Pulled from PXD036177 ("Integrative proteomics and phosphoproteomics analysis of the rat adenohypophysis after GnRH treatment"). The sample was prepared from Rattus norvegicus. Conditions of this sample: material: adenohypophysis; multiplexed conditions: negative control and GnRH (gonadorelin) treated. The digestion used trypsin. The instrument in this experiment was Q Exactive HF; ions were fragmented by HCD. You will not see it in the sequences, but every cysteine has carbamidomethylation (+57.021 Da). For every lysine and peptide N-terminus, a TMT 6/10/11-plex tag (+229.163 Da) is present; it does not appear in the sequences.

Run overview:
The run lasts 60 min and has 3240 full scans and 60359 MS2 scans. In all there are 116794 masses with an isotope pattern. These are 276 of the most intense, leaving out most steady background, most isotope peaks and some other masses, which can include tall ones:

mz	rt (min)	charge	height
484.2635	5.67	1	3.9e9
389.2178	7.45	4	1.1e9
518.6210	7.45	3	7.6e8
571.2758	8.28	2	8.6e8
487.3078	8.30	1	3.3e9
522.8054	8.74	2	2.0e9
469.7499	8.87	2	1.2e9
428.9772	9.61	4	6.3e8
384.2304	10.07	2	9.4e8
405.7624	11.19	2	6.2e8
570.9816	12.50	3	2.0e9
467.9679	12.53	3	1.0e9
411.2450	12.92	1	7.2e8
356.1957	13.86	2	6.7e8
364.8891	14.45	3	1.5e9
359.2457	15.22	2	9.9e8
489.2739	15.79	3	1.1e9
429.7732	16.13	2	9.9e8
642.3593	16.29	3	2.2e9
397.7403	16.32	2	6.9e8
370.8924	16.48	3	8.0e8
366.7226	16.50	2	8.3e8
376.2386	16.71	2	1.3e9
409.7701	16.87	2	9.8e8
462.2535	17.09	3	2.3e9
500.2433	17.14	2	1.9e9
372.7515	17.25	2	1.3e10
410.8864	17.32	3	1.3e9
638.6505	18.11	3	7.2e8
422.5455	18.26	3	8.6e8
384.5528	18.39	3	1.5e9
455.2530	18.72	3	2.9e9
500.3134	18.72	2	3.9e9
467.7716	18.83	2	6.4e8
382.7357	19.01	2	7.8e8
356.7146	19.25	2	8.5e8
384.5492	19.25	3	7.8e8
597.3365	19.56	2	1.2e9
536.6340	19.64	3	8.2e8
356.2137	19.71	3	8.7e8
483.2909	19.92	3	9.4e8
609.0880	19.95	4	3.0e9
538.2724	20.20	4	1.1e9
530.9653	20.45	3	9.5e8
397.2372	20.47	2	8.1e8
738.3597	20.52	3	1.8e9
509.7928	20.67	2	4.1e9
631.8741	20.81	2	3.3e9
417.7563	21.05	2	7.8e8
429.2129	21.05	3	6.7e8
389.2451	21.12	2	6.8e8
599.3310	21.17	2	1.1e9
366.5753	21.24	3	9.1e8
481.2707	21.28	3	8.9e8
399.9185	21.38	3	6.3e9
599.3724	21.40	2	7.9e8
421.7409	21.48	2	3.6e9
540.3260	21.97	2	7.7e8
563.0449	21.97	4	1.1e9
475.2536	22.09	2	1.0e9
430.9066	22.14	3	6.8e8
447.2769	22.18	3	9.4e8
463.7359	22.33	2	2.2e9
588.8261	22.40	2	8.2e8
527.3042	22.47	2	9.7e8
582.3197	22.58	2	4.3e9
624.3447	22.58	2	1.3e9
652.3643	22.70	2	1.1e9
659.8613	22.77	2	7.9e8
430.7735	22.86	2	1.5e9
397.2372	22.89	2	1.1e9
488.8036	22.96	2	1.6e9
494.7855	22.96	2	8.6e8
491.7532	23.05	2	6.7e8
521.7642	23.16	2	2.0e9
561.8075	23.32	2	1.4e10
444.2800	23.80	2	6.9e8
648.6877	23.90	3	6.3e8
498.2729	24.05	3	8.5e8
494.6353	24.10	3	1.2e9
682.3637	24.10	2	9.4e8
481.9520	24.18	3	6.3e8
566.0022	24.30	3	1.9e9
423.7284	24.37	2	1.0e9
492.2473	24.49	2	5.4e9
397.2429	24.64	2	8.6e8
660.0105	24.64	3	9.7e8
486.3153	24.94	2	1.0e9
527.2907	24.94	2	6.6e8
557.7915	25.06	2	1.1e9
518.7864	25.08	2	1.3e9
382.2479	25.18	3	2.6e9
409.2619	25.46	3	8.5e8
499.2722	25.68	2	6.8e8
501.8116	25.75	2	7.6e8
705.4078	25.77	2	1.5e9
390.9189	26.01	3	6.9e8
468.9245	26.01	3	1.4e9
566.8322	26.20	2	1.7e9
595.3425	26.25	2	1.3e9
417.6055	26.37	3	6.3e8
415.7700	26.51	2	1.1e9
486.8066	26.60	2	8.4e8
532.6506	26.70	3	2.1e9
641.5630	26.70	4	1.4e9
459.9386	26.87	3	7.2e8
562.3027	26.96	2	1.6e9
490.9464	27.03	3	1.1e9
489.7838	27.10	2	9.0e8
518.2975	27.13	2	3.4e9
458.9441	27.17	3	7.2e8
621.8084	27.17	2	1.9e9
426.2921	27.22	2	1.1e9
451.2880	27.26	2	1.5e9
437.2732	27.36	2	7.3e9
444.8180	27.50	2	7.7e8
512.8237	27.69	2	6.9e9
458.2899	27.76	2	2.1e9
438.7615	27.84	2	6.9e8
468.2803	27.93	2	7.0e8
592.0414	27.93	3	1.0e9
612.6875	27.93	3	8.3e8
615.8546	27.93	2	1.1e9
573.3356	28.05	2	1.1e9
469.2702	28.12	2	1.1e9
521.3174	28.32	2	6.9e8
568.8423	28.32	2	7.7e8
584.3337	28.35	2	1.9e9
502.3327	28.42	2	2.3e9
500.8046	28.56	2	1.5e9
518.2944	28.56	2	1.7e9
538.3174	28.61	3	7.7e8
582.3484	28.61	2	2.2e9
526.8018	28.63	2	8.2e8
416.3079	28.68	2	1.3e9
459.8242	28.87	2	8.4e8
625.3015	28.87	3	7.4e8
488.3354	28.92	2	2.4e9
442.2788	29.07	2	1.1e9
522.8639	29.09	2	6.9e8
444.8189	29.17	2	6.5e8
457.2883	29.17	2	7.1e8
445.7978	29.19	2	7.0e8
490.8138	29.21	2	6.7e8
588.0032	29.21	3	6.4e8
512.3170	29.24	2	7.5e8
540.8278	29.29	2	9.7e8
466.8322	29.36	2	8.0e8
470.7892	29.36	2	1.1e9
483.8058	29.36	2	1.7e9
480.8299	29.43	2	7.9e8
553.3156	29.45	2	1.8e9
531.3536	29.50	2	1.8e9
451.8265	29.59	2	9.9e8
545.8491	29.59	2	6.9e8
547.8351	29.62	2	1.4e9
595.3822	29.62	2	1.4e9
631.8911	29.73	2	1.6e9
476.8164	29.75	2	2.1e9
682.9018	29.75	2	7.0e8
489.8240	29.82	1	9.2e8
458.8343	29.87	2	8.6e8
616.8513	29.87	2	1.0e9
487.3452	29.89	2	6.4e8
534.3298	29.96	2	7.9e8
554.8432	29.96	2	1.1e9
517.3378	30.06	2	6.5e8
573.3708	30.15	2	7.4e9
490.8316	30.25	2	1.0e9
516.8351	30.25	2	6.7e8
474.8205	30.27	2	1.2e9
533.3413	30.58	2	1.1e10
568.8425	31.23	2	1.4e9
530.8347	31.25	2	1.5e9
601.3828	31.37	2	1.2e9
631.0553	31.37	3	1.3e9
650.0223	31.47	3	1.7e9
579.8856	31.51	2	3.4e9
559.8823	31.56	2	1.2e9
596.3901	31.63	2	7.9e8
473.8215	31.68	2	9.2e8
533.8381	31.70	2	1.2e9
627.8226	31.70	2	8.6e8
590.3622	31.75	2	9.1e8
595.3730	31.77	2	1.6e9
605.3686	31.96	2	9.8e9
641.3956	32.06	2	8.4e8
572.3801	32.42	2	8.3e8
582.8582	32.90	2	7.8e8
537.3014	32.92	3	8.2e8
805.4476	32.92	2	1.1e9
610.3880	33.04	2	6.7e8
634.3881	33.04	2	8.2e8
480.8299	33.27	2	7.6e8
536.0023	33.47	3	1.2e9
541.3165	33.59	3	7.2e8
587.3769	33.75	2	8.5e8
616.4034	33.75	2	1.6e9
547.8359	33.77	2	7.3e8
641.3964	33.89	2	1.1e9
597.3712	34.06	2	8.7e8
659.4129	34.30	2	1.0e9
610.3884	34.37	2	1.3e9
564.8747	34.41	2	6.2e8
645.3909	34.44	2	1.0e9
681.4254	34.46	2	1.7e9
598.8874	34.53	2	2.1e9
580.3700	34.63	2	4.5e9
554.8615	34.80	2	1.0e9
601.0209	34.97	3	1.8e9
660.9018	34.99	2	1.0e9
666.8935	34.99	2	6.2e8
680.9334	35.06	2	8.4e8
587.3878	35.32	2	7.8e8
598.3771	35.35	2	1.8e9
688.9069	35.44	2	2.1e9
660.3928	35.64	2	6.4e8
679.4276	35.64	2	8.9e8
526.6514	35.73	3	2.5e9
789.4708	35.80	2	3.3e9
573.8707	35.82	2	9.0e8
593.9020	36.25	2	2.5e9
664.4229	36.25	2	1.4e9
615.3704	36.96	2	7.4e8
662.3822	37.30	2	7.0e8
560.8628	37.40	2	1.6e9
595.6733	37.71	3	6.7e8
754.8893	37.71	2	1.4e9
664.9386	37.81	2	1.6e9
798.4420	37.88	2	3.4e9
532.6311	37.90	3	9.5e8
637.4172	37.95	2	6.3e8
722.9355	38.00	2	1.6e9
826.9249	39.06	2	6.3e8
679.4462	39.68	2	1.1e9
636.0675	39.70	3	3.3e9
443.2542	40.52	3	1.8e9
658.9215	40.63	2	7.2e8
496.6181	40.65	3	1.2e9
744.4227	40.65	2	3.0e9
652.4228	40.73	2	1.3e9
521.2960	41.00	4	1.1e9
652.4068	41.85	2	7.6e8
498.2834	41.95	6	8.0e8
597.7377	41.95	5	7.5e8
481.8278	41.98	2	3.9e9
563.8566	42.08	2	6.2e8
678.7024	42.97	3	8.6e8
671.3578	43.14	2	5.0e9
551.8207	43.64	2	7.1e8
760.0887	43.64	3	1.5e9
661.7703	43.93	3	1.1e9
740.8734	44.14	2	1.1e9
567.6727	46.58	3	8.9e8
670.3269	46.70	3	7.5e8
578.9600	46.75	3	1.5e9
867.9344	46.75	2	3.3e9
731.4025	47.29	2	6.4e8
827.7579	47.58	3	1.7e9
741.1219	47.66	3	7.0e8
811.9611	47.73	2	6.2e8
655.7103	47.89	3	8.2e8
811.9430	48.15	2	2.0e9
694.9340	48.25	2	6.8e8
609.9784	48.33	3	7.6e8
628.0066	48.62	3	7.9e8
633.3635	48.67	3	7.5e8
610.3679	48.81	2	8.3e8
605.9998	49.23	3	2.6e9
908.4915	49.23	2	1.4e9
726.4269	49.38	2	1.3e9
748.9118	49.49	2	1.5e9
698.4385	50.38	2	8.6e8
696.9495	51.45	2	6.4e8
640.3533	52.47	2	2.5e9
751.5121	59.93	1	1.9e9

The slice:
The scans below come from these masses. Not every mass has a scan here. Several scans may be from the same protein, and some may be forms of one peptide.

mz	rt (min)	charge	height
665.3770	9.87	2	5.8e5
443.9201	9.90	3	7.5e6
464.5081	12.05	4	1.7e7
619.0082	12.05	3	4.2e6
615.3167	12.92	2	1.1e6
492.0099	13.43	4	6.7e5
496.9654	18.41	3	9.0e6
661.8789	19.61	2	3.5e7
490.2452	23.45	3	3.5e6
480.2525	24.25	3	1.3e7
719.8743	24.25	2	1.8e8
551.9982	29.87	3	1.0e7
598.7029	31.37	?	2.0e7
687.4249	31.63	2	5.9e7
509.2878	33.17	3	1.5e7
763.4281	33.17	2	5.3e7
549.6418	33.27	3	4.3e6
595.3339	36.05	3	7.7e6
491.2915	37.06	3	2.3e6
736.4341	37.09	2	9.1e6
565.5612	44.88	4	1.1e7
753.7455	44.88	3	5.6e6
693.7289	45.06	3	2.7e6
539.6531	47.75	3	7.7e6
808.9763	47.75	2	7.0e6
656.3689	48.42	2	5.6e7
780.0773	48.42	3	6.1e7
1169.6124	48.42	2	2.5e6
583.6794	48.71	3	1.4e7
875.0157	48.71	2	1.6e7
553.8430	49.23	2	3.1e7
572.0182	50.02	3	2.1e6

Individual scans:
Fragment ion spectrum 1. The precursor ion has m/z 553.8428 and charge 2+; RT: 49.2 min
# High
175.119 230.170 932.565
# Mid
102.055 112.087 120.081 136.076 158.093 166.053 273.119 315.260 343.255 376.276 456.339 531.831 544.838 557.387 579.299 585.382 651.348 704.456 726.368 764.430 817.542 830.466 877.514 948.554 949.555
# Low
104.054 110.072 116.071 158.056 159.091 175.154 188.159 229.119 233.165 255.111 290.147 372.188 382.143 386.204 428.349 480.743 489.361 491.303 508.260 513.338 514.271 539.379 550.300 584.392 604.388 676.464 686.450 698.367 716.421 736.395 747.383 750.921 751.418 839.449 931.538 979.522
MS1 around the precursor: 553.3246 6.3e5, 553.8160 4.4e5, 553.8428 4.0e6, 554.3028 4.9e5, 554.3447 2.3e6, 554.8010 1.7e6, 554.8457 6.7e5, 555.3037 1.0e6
What it could be:
1) LLTFLDR 0.99
Source protein: NBAS subunit of NRZ tethering complex (Nbas, F1M0U5)
Annotation:
* 112.087 = imm(R-NH3)
* 120.081 = imm(F)
* 158.093 = y1-NH3
* 175.119 = y1
* 229.119 = int. LD
* 230.170 = whole tag
* 273.119 = y2-NH3
* 290.147 = y2
* 315.260 = a1
* 343.255 = b1
* 386.204 = y3-NH3
* 428.349 = a2
* 456.339 = b2
* 539.379 = b3-H2O
* 544.838 = precursor-H2O++
* 550.300 = y4
* 557.387 = b3
* 651.348 = y5
* 676.464 = a4
* 686.450 = b4-H2O
* 704.456 = b4
* 764.430 = y6
* 817.542 = b5
* 932.565 = b6

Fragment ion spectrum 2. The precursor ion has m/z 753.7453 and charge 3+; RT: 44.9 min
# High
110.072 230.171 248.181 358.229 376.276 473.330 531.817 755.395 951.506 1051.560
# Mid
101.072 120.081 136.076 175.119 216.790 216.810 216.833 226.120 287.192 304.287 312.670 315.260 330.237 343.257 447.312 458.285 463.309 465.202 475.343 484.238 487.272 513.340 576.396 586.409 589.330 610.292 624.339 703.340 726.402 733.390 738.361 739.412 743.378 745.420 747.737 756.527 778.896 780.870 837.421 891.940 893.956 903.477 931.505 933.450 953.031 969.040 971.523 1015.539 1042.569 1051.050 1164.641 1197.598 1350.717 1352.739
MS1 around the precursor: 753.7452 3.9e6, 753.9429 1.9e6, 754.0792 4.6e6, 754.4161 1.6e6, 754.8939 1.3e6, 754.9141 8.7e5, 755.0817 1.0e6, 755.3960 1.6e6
What it could be: no reliable match

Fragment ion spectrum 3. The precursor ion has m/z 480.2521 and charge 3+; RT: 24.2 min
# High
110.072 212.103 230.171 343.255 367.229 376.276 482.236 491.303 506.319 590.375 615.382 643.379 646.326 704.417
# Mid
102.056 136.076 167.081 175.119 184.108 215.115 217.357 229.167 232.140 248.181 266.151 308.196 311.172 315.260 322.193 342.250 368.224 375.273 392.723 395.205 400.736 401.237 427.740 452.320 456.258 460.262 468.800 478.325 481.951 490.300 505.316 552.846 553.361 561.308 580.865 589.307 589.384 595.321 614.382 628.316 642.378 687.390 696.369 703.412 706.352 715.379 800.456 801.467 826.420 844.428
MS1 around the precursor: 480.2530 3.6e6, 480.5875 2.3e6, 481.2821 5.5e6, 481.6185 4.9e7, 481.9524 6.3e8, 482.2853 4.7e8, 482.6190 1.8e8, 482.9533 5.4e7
What it could be:
1) TEEGPTLSYGR 0.99
Source protein: Matrin-3 (Matr3, P43244)
Annotation:
* 102.056 = imm(E)
* 136.076 = imm(Y)
* 175.119 = y1
* 215.115 = y2-NH3
* 230.171 = whole tag
* 232.140 = y2
* 395.205 = y3
* 460.262 = b2
* 482.236 = y4
* 561.308 = a3
* 589.307 = b3
* 595.321 = y5
* 628.316 = b4-H2O
* 646.326 = b4
* 696.369 = y6
* 826.420 = b6-H2O
* 844.428 = b6

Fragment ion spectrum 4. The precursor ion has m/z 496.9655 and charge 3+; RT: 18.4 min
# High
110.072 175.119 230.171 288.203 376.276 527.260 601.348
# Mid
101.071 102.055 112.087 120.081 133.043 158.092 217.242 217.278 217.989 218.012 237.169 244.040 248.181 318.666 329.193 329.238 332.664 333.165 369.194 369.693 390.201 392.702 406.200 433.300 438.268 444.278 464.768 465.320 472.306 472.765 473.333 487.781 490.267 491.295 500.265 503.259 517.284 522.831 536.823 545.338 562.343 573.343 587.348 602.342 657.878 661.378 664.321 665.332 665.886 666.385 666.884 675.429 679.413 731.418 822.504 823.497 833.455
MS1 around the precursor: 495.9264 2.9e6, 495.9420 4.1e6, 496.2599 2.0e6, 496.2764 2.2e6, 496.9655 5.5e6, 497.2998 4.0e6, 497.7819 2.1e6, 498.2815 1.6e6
What it could be:
1) KVQEEELR 0.45
Source protein: Sodium leak channel NALCN (Nalcn, Q6Q760), if the peptide is right
Annotation:
* 101.071 = imm(Q)
* 102.055 = imm(E)
* 112.087 = imm(R-NH3)
* 158.092 = y1-NH3
* 175.119 = y1
* 230.171 = whole tag
* 288.203 = y2
* 472.306 = b4++
* 491.295 = precursor-NH3+++
* 536.823 = b5++
* 601.348 = b6++
* 657.878 = b7++

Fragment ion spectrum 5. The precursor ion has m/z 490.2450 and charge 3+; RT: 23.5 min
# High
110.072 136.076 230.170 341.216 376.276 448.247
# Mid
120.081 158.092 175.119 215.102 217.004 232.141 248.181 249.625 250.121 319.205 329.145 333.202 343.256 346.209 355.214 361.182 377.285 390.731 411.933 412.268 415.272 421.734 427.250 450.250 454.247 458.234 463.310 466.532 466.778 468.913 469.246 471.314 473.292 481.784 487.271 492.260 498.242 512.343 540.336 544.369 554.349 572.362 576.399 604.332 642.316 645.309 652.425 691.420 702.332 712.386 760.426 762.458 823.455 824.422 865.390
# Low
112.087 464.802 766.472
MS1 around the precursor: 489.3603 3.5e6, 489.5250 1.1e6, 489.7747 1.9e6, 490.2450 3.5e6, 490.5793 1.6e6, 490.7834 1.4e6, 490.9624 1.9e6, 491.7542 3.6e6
What it could be:
1) M[Oxidation]NLYGFHEGR 0.99
Source protein: Tenascin XB (Tnxb, A0A8I6AJ44)
Annotation:
* 110.072 = imm(H)
* 112.087 = imm(R-NH3)
* 120.081 = imm(F)
* 136.076 = imm(Y)
* 158.092 = y1-NH3
* 175.119 = y1
* 230.170 = whole tag
* 232.141 = y2
* 249.625 = y4++
* 361.182 = y3
* 427.250 = b2-CH4SO
* 468.913 = precursor-CH4SO+++
* 469.246 = precursor-CH4SO+++ 13C
* 498.242 = y4
* 540.336 = b3-CH4SO
* 604.332 = b3
* 645.309 = y5
* 702.332 = y6
* 824.422 = b5
* 865.390 = y7

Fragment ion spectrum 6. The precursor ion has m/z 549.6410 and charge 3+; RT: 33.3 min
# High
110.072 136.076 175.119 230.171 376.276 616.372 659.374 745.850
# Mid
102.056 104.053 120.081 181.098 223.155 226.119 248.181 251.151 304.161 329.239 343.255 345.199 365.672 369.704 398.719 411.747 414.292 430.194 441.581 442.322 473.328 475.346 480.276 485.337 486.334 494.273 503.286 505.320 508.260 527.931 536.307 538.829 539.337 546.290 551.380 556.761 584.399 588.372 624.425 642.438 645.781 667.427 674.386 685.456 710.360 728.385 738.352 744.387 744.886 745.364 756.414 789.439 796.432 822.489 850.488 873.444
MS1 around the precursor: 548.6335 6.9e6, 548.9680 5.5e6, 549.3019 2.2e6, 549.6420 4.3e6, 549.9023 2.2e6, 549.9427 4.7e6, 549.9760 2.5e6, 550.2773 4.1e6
What it could be:
1) LCLPHHILEER as its M+1 isotope 0.99
Source protein: Leucine rich repeats and calponin homology domain containing 2 (Lrch2, A0ABK0LZI9)
Annotation:
* 102.056 = imm(E)
* 110.072 = imm(H)
* 175.119 = y1
* 230.171 = whole tag
* 304.161 = y2
* 343.255 = b1
* 398.719 = y6++
* 494.273 = b6++
* 503.286 = b2
* 546.290 = y4
* 588.372 = a3
* 616.372 = b3
* 659.374 = y5
* 796.432 = y6
* 822.489 = a5
* 850.488 = b5

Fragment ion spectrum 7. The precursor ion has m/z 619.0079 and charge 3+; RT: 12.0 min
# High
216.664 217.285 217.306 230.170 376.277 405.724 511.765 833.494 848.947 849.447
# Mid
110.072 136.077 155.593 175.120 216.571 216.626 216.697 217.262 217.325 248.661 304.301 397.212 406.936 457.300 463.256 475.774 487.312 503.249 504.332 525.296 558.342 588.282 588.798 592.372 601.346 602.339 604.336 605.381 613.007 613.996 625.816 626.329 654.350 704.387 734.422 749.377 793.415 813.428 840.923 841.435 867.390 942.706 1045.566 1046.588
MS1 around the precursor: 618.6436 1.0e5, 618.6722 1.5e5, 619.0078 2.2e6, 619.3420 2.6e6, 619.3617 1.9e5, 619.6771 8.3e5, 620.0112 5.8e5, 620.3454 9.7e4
What it could be:
1) GTHERPDVETQK 0.99
Source protein: Ubiquitin carboxyl-terminal hydrolase 4 (Usp4, B2GUZ1)
Annotation:
* 110.072 = imm(H)
* 230.170 = whole tag
* 376.277 = y1
* 397.212 = b5-NH3++
* 405.724 = b5++
* 487.312 = y2-NH3
* 503.249 = b7-NH3++
* 504.332 = y2
* 511.765 = b7++
* 525.296 = b3
* 601.346 = y8++
* 605.381 = y3
* 613.007 = precursor-H2O+++
* 625.816 = b9++
* 654.350 = b4
* 734.422 = y4
* 793.415 = b5-NH3
* 833.494 = y5
* 1045.566 = y7

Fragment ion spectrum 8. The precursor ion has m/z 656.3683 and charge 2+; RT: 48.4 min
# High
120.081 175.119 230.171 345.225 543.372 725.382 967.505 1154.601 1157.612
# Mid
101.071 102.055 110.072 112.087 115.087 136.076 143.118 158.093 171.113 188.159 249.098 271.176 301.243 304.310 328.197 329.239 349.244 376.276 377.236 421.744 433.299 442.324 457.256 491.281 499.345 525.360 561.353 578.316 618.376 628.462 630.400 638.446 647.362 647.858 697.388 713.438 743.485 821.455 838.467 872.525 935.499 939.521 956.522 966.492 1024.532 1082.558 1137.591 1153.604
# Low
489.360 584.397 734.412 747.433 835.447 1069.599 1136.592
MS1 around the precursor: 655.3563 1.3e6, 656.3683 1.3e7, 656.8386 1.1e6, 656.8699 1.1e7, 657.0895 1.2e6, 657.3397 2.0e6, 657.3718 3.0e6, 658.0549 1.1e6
What it could be:
1) FNSFLEGLR 0.99
Source protein: X-ray repair cross complementing 5 (Xrcc5, A0ABK0LB79)
Annotation:
* 102.055 = imm(E)
* 112.087 = imm(R-NH3)
* 120.081 = imm(F)
* 158.093 = y1-NH3
* 175.119 = y1
* 230.171 = whole tag
* 271.176 = y2-NH3
* 328.197 = y3-NH3
* 345.225 = y3
* 349.244 = a1
* 377.236 = b1
* 491.281 = b2
* 578.316 = b3
* 647.362 = precursor-H2O++
* 647.858 = precursor-NH3++
* 697.388 = a4
* 725.382 = b4
* 734.412 = y6
* 821.455 = y7
* 838.467 = b5
* 935.499 = y8
* 939.521 = a6
* 967.505 = b6
* 1024.532 = b7
Looks chimeric with: ISSLLEEQFQQGK (3+, m/z 655.71): y1 376.276, y2 433.299, y3 561.353, b4 630.400, b5 743.485, b6 872.525

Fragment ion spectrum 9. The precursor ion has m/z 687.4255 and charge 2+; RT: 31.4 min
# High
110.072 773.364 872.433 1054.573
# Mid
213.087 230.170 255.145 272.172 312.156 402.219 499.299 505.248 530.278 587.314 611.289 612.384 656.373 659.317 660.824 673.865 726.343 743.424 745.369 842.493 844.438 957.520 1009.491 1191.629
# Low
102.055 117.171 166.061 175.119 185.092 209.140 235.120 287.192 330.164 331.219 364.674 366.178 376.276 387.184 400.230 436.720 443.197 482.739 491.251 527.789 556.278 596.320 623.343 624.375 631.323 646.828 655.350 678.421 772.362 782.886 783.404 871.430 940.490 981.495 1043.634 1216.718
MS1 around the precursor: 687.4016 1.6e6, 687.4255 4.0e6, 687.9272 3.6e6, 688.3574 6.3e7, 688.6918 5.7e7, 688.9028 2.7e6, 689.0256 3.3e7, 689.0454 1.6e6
What it could be: unassigned
Some peaks fit a peptide that may have been co-isolated: GDQENVHPDVMLVQPR (3+, m/z 688.36): y1 175.119, y2 272.172, y3 400.230, b2 402.219, y4 499.299, b3 530.278, y5 612.384, b4 659.317, y6 743.424, b5 773.364, y7 842.493, b6 872.433, y8 957.520, b7 1009.491, y9 1054.573, y10 1191.629

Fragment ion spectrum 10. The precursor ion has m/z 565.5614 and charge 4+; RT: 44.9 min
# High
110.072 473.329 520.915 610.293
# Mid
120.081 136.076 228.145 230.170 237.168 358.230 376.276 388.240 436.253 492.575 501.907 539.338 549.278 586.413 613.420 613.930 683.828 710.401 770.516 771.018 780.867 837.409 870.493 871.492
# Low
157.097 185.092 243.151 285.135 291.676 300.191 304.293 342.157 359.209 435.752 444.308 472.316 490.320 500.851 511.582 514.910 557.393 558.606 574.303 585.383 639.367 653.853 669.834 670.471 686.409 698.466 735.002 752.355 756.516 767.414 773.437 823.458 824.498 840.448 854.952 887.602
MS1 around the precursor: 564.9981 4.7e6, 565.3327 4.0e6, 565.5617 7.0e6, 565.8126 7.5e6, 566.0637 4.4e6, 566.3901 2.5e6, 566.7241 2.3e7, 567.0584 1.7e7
What it could be:
1) GAPPSSNIEDFHGLLPK with a sodium ion in place of a proton (+21.982 Da); the site is not settled 0.90
Source protein: Matrin-3 (Matr3, P43244)
Annotation:
* 110.072 = imm(H)
* 120.081 = imm(F)
* 157.097 = int. PS-CO
* 185.092 = int. PS
* 230.170 = whole tag
* 237.168 = y2++
* 285.135 = int. FH
* 342.157 = int. FHG
* 358.230 = b2
* 376.276 = y1
* 473.329 = y2
* 586.413 = y3
* 639.367 = b5
* 653.853 = y9++
* 710.401 = y10++
* 752.355 = b12++
* 756.516 = y5
* 767.414 = y11++
* 780.867 = b13++
* 837.409 = b14++
* 840.448 = b7

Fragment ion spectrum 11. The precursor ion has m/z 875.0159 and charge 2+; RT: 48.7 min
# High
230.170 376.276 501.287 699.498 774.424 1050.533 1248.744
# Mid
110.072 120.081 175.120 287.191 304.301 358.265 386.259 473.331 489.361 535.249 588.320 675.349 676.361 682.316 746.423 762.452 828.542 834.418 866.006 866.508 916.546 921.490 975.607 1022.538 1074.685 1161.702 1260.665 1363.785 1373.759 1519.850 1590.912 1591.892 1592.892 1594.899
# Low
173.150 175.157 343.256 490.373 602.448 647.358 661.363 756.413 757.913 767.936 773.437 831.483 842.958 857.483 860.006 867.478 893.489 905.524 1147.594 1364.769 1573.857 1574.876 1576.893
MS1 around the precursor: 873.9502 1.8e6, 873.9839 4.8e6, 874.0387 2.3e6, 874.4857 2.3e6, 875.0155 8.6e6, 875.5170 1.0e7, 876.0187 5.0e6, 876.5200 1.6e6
What it could be:
1) GVDSSVFEPLLK 0.99
Source protein: Out at first protein homolog (Oaf, Q6AYE5)
Annotation:
* 120.081 = imm(F)
* 230.170 = whole tag
* 287.191 = b1
* 358.265 = a2
* 376.276 = y1
* 386.259 = b2
* 489.361 = y2
* 501.287 = b3
* 588.320 = b4
* 602.448 = y3
* 647.358 = a5
* 675.349 = b5
* 699.498 = y4
* 746.423 = a6
* 756.413 = b6-H2O
* 774.424 = b6
* 828.542 = y5
* 866.006 = precursor-H2O++
* 866.508 = precursor-NH3++
* 893.489 = a7
* 921.490 = b7
* 975.607 = y6
* 1022.538 = a8
* 1050.533 = b8
* 1074.685 = y7
* 1147.594 = b9
* 1161.702 = y8
* 1248.744 = y9
* 1260.665 = b10
* 1363.785 = y10
* 1373.759 = b11

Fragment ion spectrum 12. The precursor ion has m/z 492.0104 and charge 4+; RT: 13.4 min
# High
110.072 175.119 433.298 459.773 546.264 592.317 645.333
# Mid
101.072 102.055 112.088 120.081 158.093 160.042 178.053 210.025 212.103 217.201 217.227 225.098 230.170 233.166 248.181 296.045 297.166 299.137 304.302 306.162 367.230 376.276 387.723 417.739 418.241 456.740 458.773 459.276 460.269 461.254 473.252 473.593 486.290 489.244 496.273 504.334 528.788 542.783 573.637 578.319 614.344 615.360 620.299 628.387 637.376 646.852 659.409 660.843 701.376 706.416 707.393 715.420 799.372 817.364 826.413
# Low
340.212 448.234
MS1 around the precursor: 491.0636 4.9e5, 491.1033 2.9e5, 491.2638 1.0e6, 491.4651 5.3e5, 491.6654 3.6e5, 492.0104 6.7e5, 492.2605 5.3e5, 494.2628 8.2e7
What it could be:
1) DSN[Deamidated]GRPQVVHVGGQER 0.30
Source protein: Tenascin XB (Tnxb, A0A8I6AJ44), if the peptide is right
Annotation:
* 101.072 = imm(Q)
* 102.055 = imm(E)
* 110.072 = imm(H)
* 112.088 = imm(R-NH3)
* 158.093 = y1-NH3
* 175.119 = y1
* 230.170 = whole tag
* 473.593 = y13+++
* 489.244 = y4
* 542.783 = b8++
* 546.264 = y5
* 592.317 = b9++
* 645.333 = y6
* 660.843 = b10++
* 701.376 = b11-H2O++

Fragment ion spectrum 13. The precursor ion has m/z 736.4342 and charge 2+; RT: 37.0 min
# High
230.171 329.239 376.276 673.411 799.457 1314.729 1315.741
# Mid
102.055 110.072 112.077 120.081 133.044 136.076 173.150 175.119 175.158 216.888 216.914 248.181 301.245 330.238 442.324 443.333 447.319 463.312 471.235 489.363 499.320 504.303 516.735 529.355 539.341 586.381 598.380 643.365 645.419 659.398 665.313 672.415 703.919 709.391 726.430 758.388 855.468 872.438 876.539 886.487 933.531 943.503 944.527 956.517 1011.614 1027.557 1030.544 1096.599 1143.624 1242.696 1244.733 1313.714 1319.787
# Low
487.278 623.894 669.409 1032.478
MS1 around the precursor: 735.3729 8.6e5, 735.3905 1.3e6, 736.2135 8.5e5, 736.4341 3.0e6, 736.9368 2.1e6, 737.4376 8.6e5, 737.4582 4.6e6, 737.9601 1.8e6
What it could be:
1) VLSGSPYYK 0.99
Source protein: NBAS subunit of NRZ tethering complex (Nbas, F1M0U5)
Annotation:
* 136.076 = imm(Y)
* 230.171 = whole tag
* 301.245 = a1
* 329.239 = b1
* 376.276 = y1
* 442.324 = b2
* 529.355 = b3
* 539.341 = y2
* 586.381 = b4
* 645.419 = a5
* 673.411 = b5
* 799.457 = y4
* 886.487 = y5
* 933.531 = b7
* 943.503 = y6
* 1030.544 = y7
* 1096.599 = b8
* 1143.624 = y8

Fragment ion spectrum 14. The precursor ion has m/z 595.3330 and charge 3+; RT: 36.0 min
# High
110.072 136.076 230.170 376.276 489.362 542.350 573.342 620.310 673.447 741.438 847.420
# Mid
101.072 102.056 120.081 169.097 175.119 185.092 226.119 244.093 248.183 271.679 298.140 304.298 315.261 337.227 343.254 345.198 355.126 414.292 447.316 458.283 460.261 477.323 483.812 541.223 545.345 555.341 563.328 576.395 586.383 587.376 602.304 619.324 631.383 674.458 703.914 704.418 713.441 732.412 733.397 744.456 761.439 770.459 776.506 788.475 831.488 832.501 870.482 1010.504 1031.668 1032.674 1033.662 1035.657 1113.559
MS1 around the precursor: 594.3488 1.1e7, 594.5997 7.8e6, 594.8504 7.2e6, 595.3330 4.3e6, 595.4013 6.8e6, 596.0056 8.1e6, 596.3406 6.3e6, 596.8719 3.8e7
What it could be:
1) DSSTINYTPSLK 0.99
Source protein: Ig-like domain-containing protein (A0ABK0M4I6)
Annotation:
* 136.076 = imm(Y)
* 230.170 = whole tag
* 337.227 = y4++
* 345.198 = b1
* 376.276 = y1
* 489.362 = y2
* 576.395 = y3
* 602.304 = b4-H2O
* 620.310 = b4
* 673.447 = y4
* 733.397 = b5
* 1010.504 = b7

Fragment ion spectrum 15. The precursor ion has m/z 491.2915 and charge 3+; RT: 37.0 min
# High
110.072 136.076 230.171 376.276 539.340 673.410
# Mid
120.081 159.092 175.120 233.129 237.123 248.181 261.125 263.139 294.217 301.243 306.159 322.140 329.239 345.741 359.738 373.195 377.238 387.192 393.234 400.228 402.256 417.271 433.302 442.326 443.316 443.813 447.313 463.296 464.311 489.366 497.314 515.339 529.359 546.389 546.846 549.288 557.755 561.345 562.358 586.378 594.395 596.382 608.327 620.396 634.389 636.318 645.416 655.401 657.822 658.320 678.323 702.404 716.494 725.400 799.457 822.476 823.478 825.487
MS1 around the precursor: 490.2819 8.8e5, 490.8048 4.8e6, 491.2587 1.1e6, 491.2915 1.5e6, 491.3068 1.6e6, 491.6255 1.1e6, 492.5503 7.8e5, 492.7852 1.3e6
The same neutral mass as scan 13, in a different charge state and at about the same time. Recurring here: that scan's b1, b2, b3, b4, b5, y1, y2 and y4.
What it could be:
1) VLSGSPYYK 0.99
Source protein: NBAS subunit of NRZ tethering complex (Nbas, F1M0U5)
Annotation:
* 136.076 = imm(Y)
* 230.171 = whole tag
* 301.243 = a1
* 329.239 = b1
* 376.276 = y1
* 400.228 = y4++
* 442.326 = b2
* 529.359 = b3
* 539.340 = y2
* 586.378 = b4
* 645.416 = a5
* 655.401 = b5-H2O
* 673.410 = b5
* 702.404 = y3
* 799.457 = y4

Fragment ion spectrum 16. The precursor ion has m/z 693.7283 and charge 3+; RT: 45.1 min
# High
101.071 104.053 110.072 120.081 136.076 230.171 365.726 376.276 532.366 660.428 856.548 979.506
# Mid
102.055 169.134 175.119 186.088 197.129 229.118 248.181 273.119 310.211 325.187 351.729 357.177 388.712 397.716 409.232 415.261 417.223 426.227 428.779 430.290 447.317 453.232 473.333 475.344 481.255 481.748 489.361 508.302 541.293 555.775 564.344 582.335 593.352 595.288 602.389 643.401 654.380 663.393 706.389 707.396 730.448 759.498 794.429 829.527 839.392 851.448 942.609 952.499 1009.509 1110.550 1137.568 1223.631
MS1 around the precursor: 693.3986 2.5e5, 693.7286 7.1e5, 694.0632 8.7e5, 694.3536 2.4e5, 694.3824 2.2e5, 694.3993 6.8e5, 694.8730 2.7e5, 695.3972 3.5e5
What it could be:
1) SLYNSGQMLPVQGVK 0.99
Source protein: NBAS subunit of NRZ tethering complex (Nbas, F1M0U5)
Annotation:
* 101.071 = imm(Q)
* 104.053 = imm(M)
* 136.076 = imm(Y)
* 169.134 = int. PV-CO
* 186.088 = int. GQ
* 197.129 = int. PV
* 230.171 = whole tag
* 273.119 = int. SGQ
* 310.211 = int. LPV
* 325.187 = int. PVQ
* 376.276 = y1
* 428.779 = y6++
* 430.290 = b2
* 475.344 = y2
* 532.366 = y3
* 593.352 = b3
* 643.401 = y4-NH3
* 660.428 = y4
* 707.396 = b4
* 759.498 = y5
* 794.429 = b5
* 851.448 = b6
* 856.548 = y6
* 979.506 = b7
* 1110.550 = b8
* 1223.631 = b9

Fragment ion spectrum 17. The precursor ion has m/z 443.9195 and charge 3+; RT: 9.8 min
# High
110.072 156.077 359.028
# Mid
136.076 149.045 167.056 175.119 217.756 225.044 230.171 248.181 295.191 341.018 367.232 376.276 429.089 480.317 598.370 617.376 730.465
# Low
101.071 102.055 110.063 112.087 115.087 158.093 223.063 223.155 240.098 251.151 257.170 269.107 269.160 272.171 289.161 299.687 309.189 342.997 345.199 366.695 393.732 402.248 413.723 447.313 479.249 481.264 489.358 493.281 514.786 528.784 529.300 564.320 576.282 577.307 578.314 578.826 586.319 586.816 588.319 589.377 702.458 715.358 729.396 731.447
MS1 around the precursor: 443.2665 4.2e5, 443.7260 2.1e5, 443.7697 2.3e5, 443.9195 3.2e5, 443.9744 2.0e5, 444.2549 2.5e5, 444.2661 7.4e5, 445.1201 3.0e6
What it could be:
1) DSSGRPQVVR 0.90
Source protein: Tenascin XB (Tnxb, A0A8I6AJ44)
Annotation:
* 101.071 = imm(Q)
* 112.087 = imm(R-NH3)
* 158.093 = y1-NH3
* 175.119 = y1
* 230.171 = whole tag
* 299.687 = y5++
* 345.199 = b1
* 366.695 = b5++
* 479.249 = b7++
* 493.281 = y9++
* 528.784 = b8++
* 576.282 = b4
* 578.314 = b9++
* 598.370 = y5
* 715.358 = b5-NH3

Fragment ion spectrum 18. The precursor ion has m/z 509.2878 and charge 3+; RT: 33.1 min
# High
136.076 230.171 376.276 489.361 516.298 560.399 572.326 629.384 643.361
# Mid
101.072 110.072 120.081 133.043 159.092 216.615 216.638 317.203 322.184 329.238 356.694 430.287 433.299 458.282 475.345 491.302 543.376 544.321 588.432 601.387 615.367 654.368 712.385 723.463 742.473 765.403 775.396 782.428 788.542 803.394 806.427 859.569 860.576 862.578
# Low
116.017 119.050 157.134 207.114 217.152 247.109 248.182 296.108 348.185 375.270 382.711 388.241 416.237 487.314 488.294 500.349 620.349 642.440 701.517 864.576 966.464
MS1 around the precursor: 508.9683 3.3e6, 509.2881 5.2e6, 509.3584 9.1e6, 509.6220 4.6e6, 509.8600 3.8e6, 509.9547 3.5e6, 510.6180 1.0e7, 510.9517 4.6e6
What it could be:
1) VENACYALK 0.99
Source protein: Translin-associated protein X (Tsnax, Q9JHB5)
Annotation:
* 133.043 = imm(C(cam))
* 136.076 = imm(Y)
* 230.171 = whole tag
* 329.238 = b1
* 376.276 = y1
* 430.287 = a2
* 458.282 = b2
* 489.361 = y2
* 543.376 = y3-NH3
* 560.399 = y3
* 572.326 = b3
* 615.367 = a4
* 643.361 = b4
* 723.463 = y4
* 775.396 = a5
* 803.394 = b5
* 966.464 = b6

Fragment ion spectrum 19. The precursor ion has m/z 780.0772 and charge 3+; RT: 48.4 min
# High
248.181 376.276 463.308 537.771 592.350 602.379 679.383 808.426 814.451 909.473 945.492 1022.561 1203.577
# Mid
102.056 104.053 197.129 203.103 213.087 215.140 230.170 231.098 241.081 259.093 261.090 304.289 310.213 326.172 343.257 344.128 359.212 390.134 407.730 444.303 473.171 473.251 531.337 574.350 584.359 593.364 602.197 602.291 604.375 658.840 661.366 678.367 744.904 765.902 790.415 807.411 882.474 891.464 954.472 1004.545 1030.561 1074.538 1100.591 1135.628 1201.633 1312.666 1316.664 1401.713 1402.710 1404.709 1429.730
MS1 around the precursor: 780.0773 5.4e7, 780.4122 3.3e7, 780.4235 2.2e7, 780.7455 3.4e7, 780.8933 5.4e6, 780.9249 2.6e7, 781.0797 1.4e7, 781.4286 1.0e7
What it could be:
1) ITSAPDMEEILTESESK 0.99
Source protein: Translin-associated protein X (Tsnax, Q9JHB5)
Annotation:
* 102.056 = imm(E)
* 104.053 = imm(M)
* 197.129 = int. LT-H2O
* 203.103 = int. TE-CO
* 213.087 = int. PD
* 215.140 = int. LT
* 230.170 = whole tag
* 231.098 = int. TE
* 241.081 = int. EE-H2O
* 259.093 = int. EE
* 261.090 = int. ME
* 343.257 = b1
* 344.128 = int. PDM
* 376.276 = y1
* 390.134 = int. MEE
* 444.303 = b2
* 463.308 = y2
* 473.171 = int. PDME
* 531.337 = b3
* 584.359 = b4-H2O
* 592.350 = y3
* 661.366 = y4-H2O
* 679.383 = y4
* 790.415 = y5-H2O
* 808.426 = y5
* 814.451 = b6
* 891.464 = y6-H2O
* 909.473 = y6
* 945.492 = b7
* 1004.545 = y7-H2O
* 1022.561 = y7
* 1074.538 = b8
* 1203.577 = b9
* 1316.664 = b10

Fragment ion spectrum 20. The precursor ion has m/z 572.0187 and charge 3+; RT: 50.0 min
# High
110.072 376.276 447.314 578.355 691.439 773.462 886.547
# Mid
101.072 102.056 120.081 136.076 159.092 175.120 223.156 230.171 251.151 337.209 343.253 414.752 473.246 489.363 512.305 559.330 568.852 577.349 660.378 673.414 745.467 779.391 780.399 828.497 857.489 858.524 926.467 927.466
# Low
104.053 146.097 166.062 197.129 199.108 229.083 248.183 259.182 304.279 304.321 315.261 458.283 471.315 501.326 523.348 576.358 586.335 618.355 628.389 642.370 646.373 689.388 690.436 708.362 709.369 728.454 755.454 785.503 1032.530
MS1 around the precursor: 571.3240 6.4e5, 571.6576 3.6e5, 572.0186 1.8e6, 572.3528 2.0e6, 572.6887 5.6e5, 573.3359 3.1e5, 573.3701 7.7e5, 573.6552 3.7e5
What it could be:
1) ITDTLIHLMAK 0.99
Source protein: Estrogen receptor (Esr1, A6KIM0)
Annotation:
* 104.053 = imm(M)
* 110.072 = imm(H)
* 223.156 = int. IH-CO
* 230.171 = whole tag
* 251.151 = int. IH
* 315.261 = a1
* 343.253 = b1
* 376.276 = y1
* 414.752 = y5++
* 447.314 = y2
* 512.305 = b7++
* 559.330 = b3
* 568.852 = b8++
* 578.355 = y3
* 642.370 = b4-H2O
* 660.378 = b4
* 691.439 = y4
* 745.467 = a5
* 755.454 = b5-H2O
* 773.462 = b5
* 828.497 = y5
* 886.547 = b6
Looks chimeric with: YWEAFLPEAK (3+, m/z 571.32): y3 576.358, y4 673.414, b3 708.362, b4 779.391, b5 926.467

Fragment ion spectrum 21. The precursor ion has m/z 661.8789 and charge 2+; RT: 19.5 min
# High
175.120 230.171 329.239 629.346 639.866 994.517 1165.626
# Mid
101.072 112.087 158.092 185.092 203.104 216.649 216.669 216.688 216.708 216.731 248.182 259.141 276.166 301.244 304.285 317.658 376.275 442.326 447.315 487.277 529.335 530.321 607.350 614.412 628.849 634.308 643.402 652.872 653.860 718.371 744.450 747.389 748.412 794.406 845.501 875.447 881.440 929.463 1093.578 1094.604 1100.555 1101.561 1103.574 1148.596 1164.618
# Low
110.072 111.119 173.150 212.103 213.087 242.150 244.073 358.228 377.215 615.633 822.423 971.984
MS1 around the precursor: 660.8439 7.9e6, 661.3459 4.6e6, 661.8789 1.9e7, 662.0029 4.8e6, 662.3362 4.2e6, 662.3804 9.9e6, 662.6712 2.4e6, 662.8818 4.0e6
What it could be:
1) VLSNTTTTTR 0.99
Source protein: NBAS subunit of NRZ tethering complex (Nbas, F1M0U5)
Annotation:
* 112.087 = imm(R-NH3)
* 158.092 = y1-NH3
* 175.120 = y1
* 230.171 = whole tag
* 259.141 = y2-NH3
* 276.166 = y2
* 301.244 = a1
* 329.239 = b1
* 377.215 = y3
* 442.326 = b2
* 643.402 = b4
* 652.872 = precursor-H2O++
* 744.450 = b5
* 794.406 = y7
* 845.501 = b6
* 881.440 = y8
* 994.517 = y9

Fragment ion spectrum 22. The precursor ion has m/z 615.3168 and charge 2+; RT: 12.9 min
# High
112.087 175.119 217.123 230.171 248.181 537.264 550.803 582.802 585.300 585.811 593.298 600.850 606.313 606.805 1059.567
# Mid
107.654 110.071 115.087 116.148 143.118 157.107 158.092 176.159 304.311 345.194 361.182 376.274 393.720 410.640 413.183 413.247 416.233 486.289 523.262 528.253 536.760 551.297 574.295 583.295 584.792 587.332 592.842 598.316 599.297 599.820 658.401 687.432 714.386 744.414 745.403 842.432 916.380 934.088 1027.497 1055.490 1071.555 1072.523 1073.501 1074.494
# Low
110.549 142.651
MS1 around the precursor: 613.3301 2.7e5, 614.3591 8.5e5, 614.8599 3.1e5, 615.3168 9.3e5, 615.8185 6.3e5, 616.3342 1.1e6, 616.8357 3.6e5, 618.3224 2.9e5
What it could be: no peptide assigned

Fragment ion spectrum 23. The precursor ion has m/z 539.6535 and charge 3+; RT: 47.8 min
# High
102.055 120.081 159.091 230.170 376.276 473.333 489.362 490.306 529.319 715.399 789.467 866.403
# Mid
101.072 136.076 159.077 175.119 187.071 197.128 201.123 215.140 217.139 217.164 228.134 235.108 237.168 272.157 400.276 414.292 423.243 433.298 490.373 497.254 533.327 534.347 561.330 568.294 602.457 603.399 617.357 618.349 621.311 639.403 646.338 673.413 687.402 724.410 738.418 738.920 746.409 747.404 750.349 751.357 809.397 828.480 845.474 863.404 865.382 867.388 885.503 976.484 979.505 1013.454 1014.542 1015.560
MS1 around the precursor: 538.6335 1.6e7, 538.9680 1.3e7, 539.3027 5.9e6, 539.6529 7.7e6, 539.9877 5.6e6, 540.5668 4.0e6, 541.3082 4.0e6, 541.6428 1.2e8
What it could be:
1) GLEWIGEINK 0.95
Source protein: Ig-like domain-containing protein (A0ABK0M4I6)
Annotation:
* 102.055 = imm(E)
* 159.091 = imm(W)
* 230.170 = whole tag
* 376.276 = y1
* 400.276 = b2
* 529.319 = b3
* 603.399 = y3
* 687.402 = a4
* 715.399 = b4
* 789.467 = y5
* 828.480 = b5
* 885.503 = b6
* 1014.542 = b7
Looks chimeric with: M[Oxidation]IAGQVLDINLAAEPK (4+, m/z 540.07): b3 561.330, b4 618.349, b5 746.409, b6 845.474

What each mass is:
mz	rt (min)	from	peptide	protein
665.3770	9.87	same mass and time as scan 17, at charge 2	DSSGRPQVVR	Tnxb
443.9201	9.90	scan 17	DSSGRPQVVR	Tnxb
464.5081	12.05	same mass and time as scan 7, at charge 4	GTHERPDVETQK	Usp4
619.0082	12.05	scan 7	GTHERPDVETQK	Usp4
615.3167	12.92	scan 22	no label	-
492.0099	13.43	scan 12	DSN[Deamidated]GRPQVVHVGGQER (only a guess)	Tnxb, if the peptide is right
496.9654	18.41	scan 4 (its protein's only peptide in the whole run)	KVQEEELR (only a guess)	Nalcn, if the peptide is right (rests on one peptide)
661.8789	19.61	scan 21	VLSNTTTTTR	Nbas
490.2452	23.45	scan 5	M[Oxidation]NLYGFHEGR	Tnxb
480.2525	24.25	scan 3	TEEGPTLSYGR	Matr3
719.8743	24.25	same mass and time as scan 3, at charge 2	TEEGPTLSYGR	Matr3
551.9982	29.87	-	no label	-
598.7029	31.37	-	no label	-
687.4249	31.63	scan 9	no label	-
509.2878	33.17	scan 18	VENACYALK	Tsnax
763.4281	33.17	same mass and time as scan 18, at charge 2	VENACYALK	Tsnax
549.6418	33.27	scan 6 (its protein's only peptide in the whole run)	LCLPHHILEER as its M+1 isotope	Lrch2 (rests on one peptide)
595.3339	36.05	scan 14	DSSTINYTPSLK	Ig-like domain-containing protein (A0ABK0M4I6)
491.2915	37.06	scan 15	VLSGSPYYK	Nbas
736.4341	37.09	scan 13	VLSGSPYYK	Nbas
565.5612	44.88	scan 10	GAPPSSNIEDFHGLLPK and a sodium ion in place of a proton (+21.982 Da), position not fixed by the fragments	Matr3
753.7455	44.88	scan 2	no label	-
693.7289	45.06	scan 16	SLYNSGQMLPVQGVK	Nbas
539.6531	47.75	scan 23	GLEWIGEINK	Ig-like domain-containing protein (A0ABK0M4I6)
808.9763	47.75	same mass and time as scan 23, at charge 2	GLEWIGEINK	Ig-like domain-containing protein (A0ABK0M4I6)
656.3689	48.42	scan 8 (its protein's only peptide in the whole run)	FNSFLEGLR	Xrcc5 (rests on one peptide)
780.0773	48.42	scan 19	ITSAPDMEEILTESESK	Tsnax
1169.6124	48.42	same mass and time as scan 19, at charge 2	ITSAPDMEEILTESESK	Tsnax
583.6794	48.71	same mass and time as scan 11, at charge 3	GVDSSVFEPLLK	Oaf
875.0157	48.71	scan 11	GVDSSVFEPLLK	Oaf
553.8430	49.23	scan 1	LLTFLDR	Nbas
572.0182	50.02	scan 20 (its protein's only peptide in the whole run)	ITDTLIHLMAK	Esr1 (rests on one peptide)

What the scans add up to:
- Scans 1, 13, 15, 16 and 21: 4 peptides of NBAS subunit of NRZ tethering complex (Nbas, F1M0U5). These scans cover residues 310-318, 722-728, 1450-1459 and 2248-2262 of its 2393 residues.
- Scans 3 and 10: 2 peptides of Matrin-3 (Matr3, P43244). These scans cover residues 150-160 and 271-287 of its 845 residues.
- Scans 5 and 17: 2 peptides of Tenascin XB (Tnxb, A0A8I6AJ44). These scans cover residues 1778-1787 and 3348-3357 of its 4433 residues. Scan 12 may belong here too.
- Scans 14 and 23: 2 peptides of Ig-like domain-containing protein (A0ABK0M4I6). These scans cover residues 44-65 of its 120 residues.
- Scans 18 and 19: 2 peptides of Translin-associated protein X (Tsnax, Q9JHB5). These scans cover residues 77-93 and 253-261 of its 290 residues.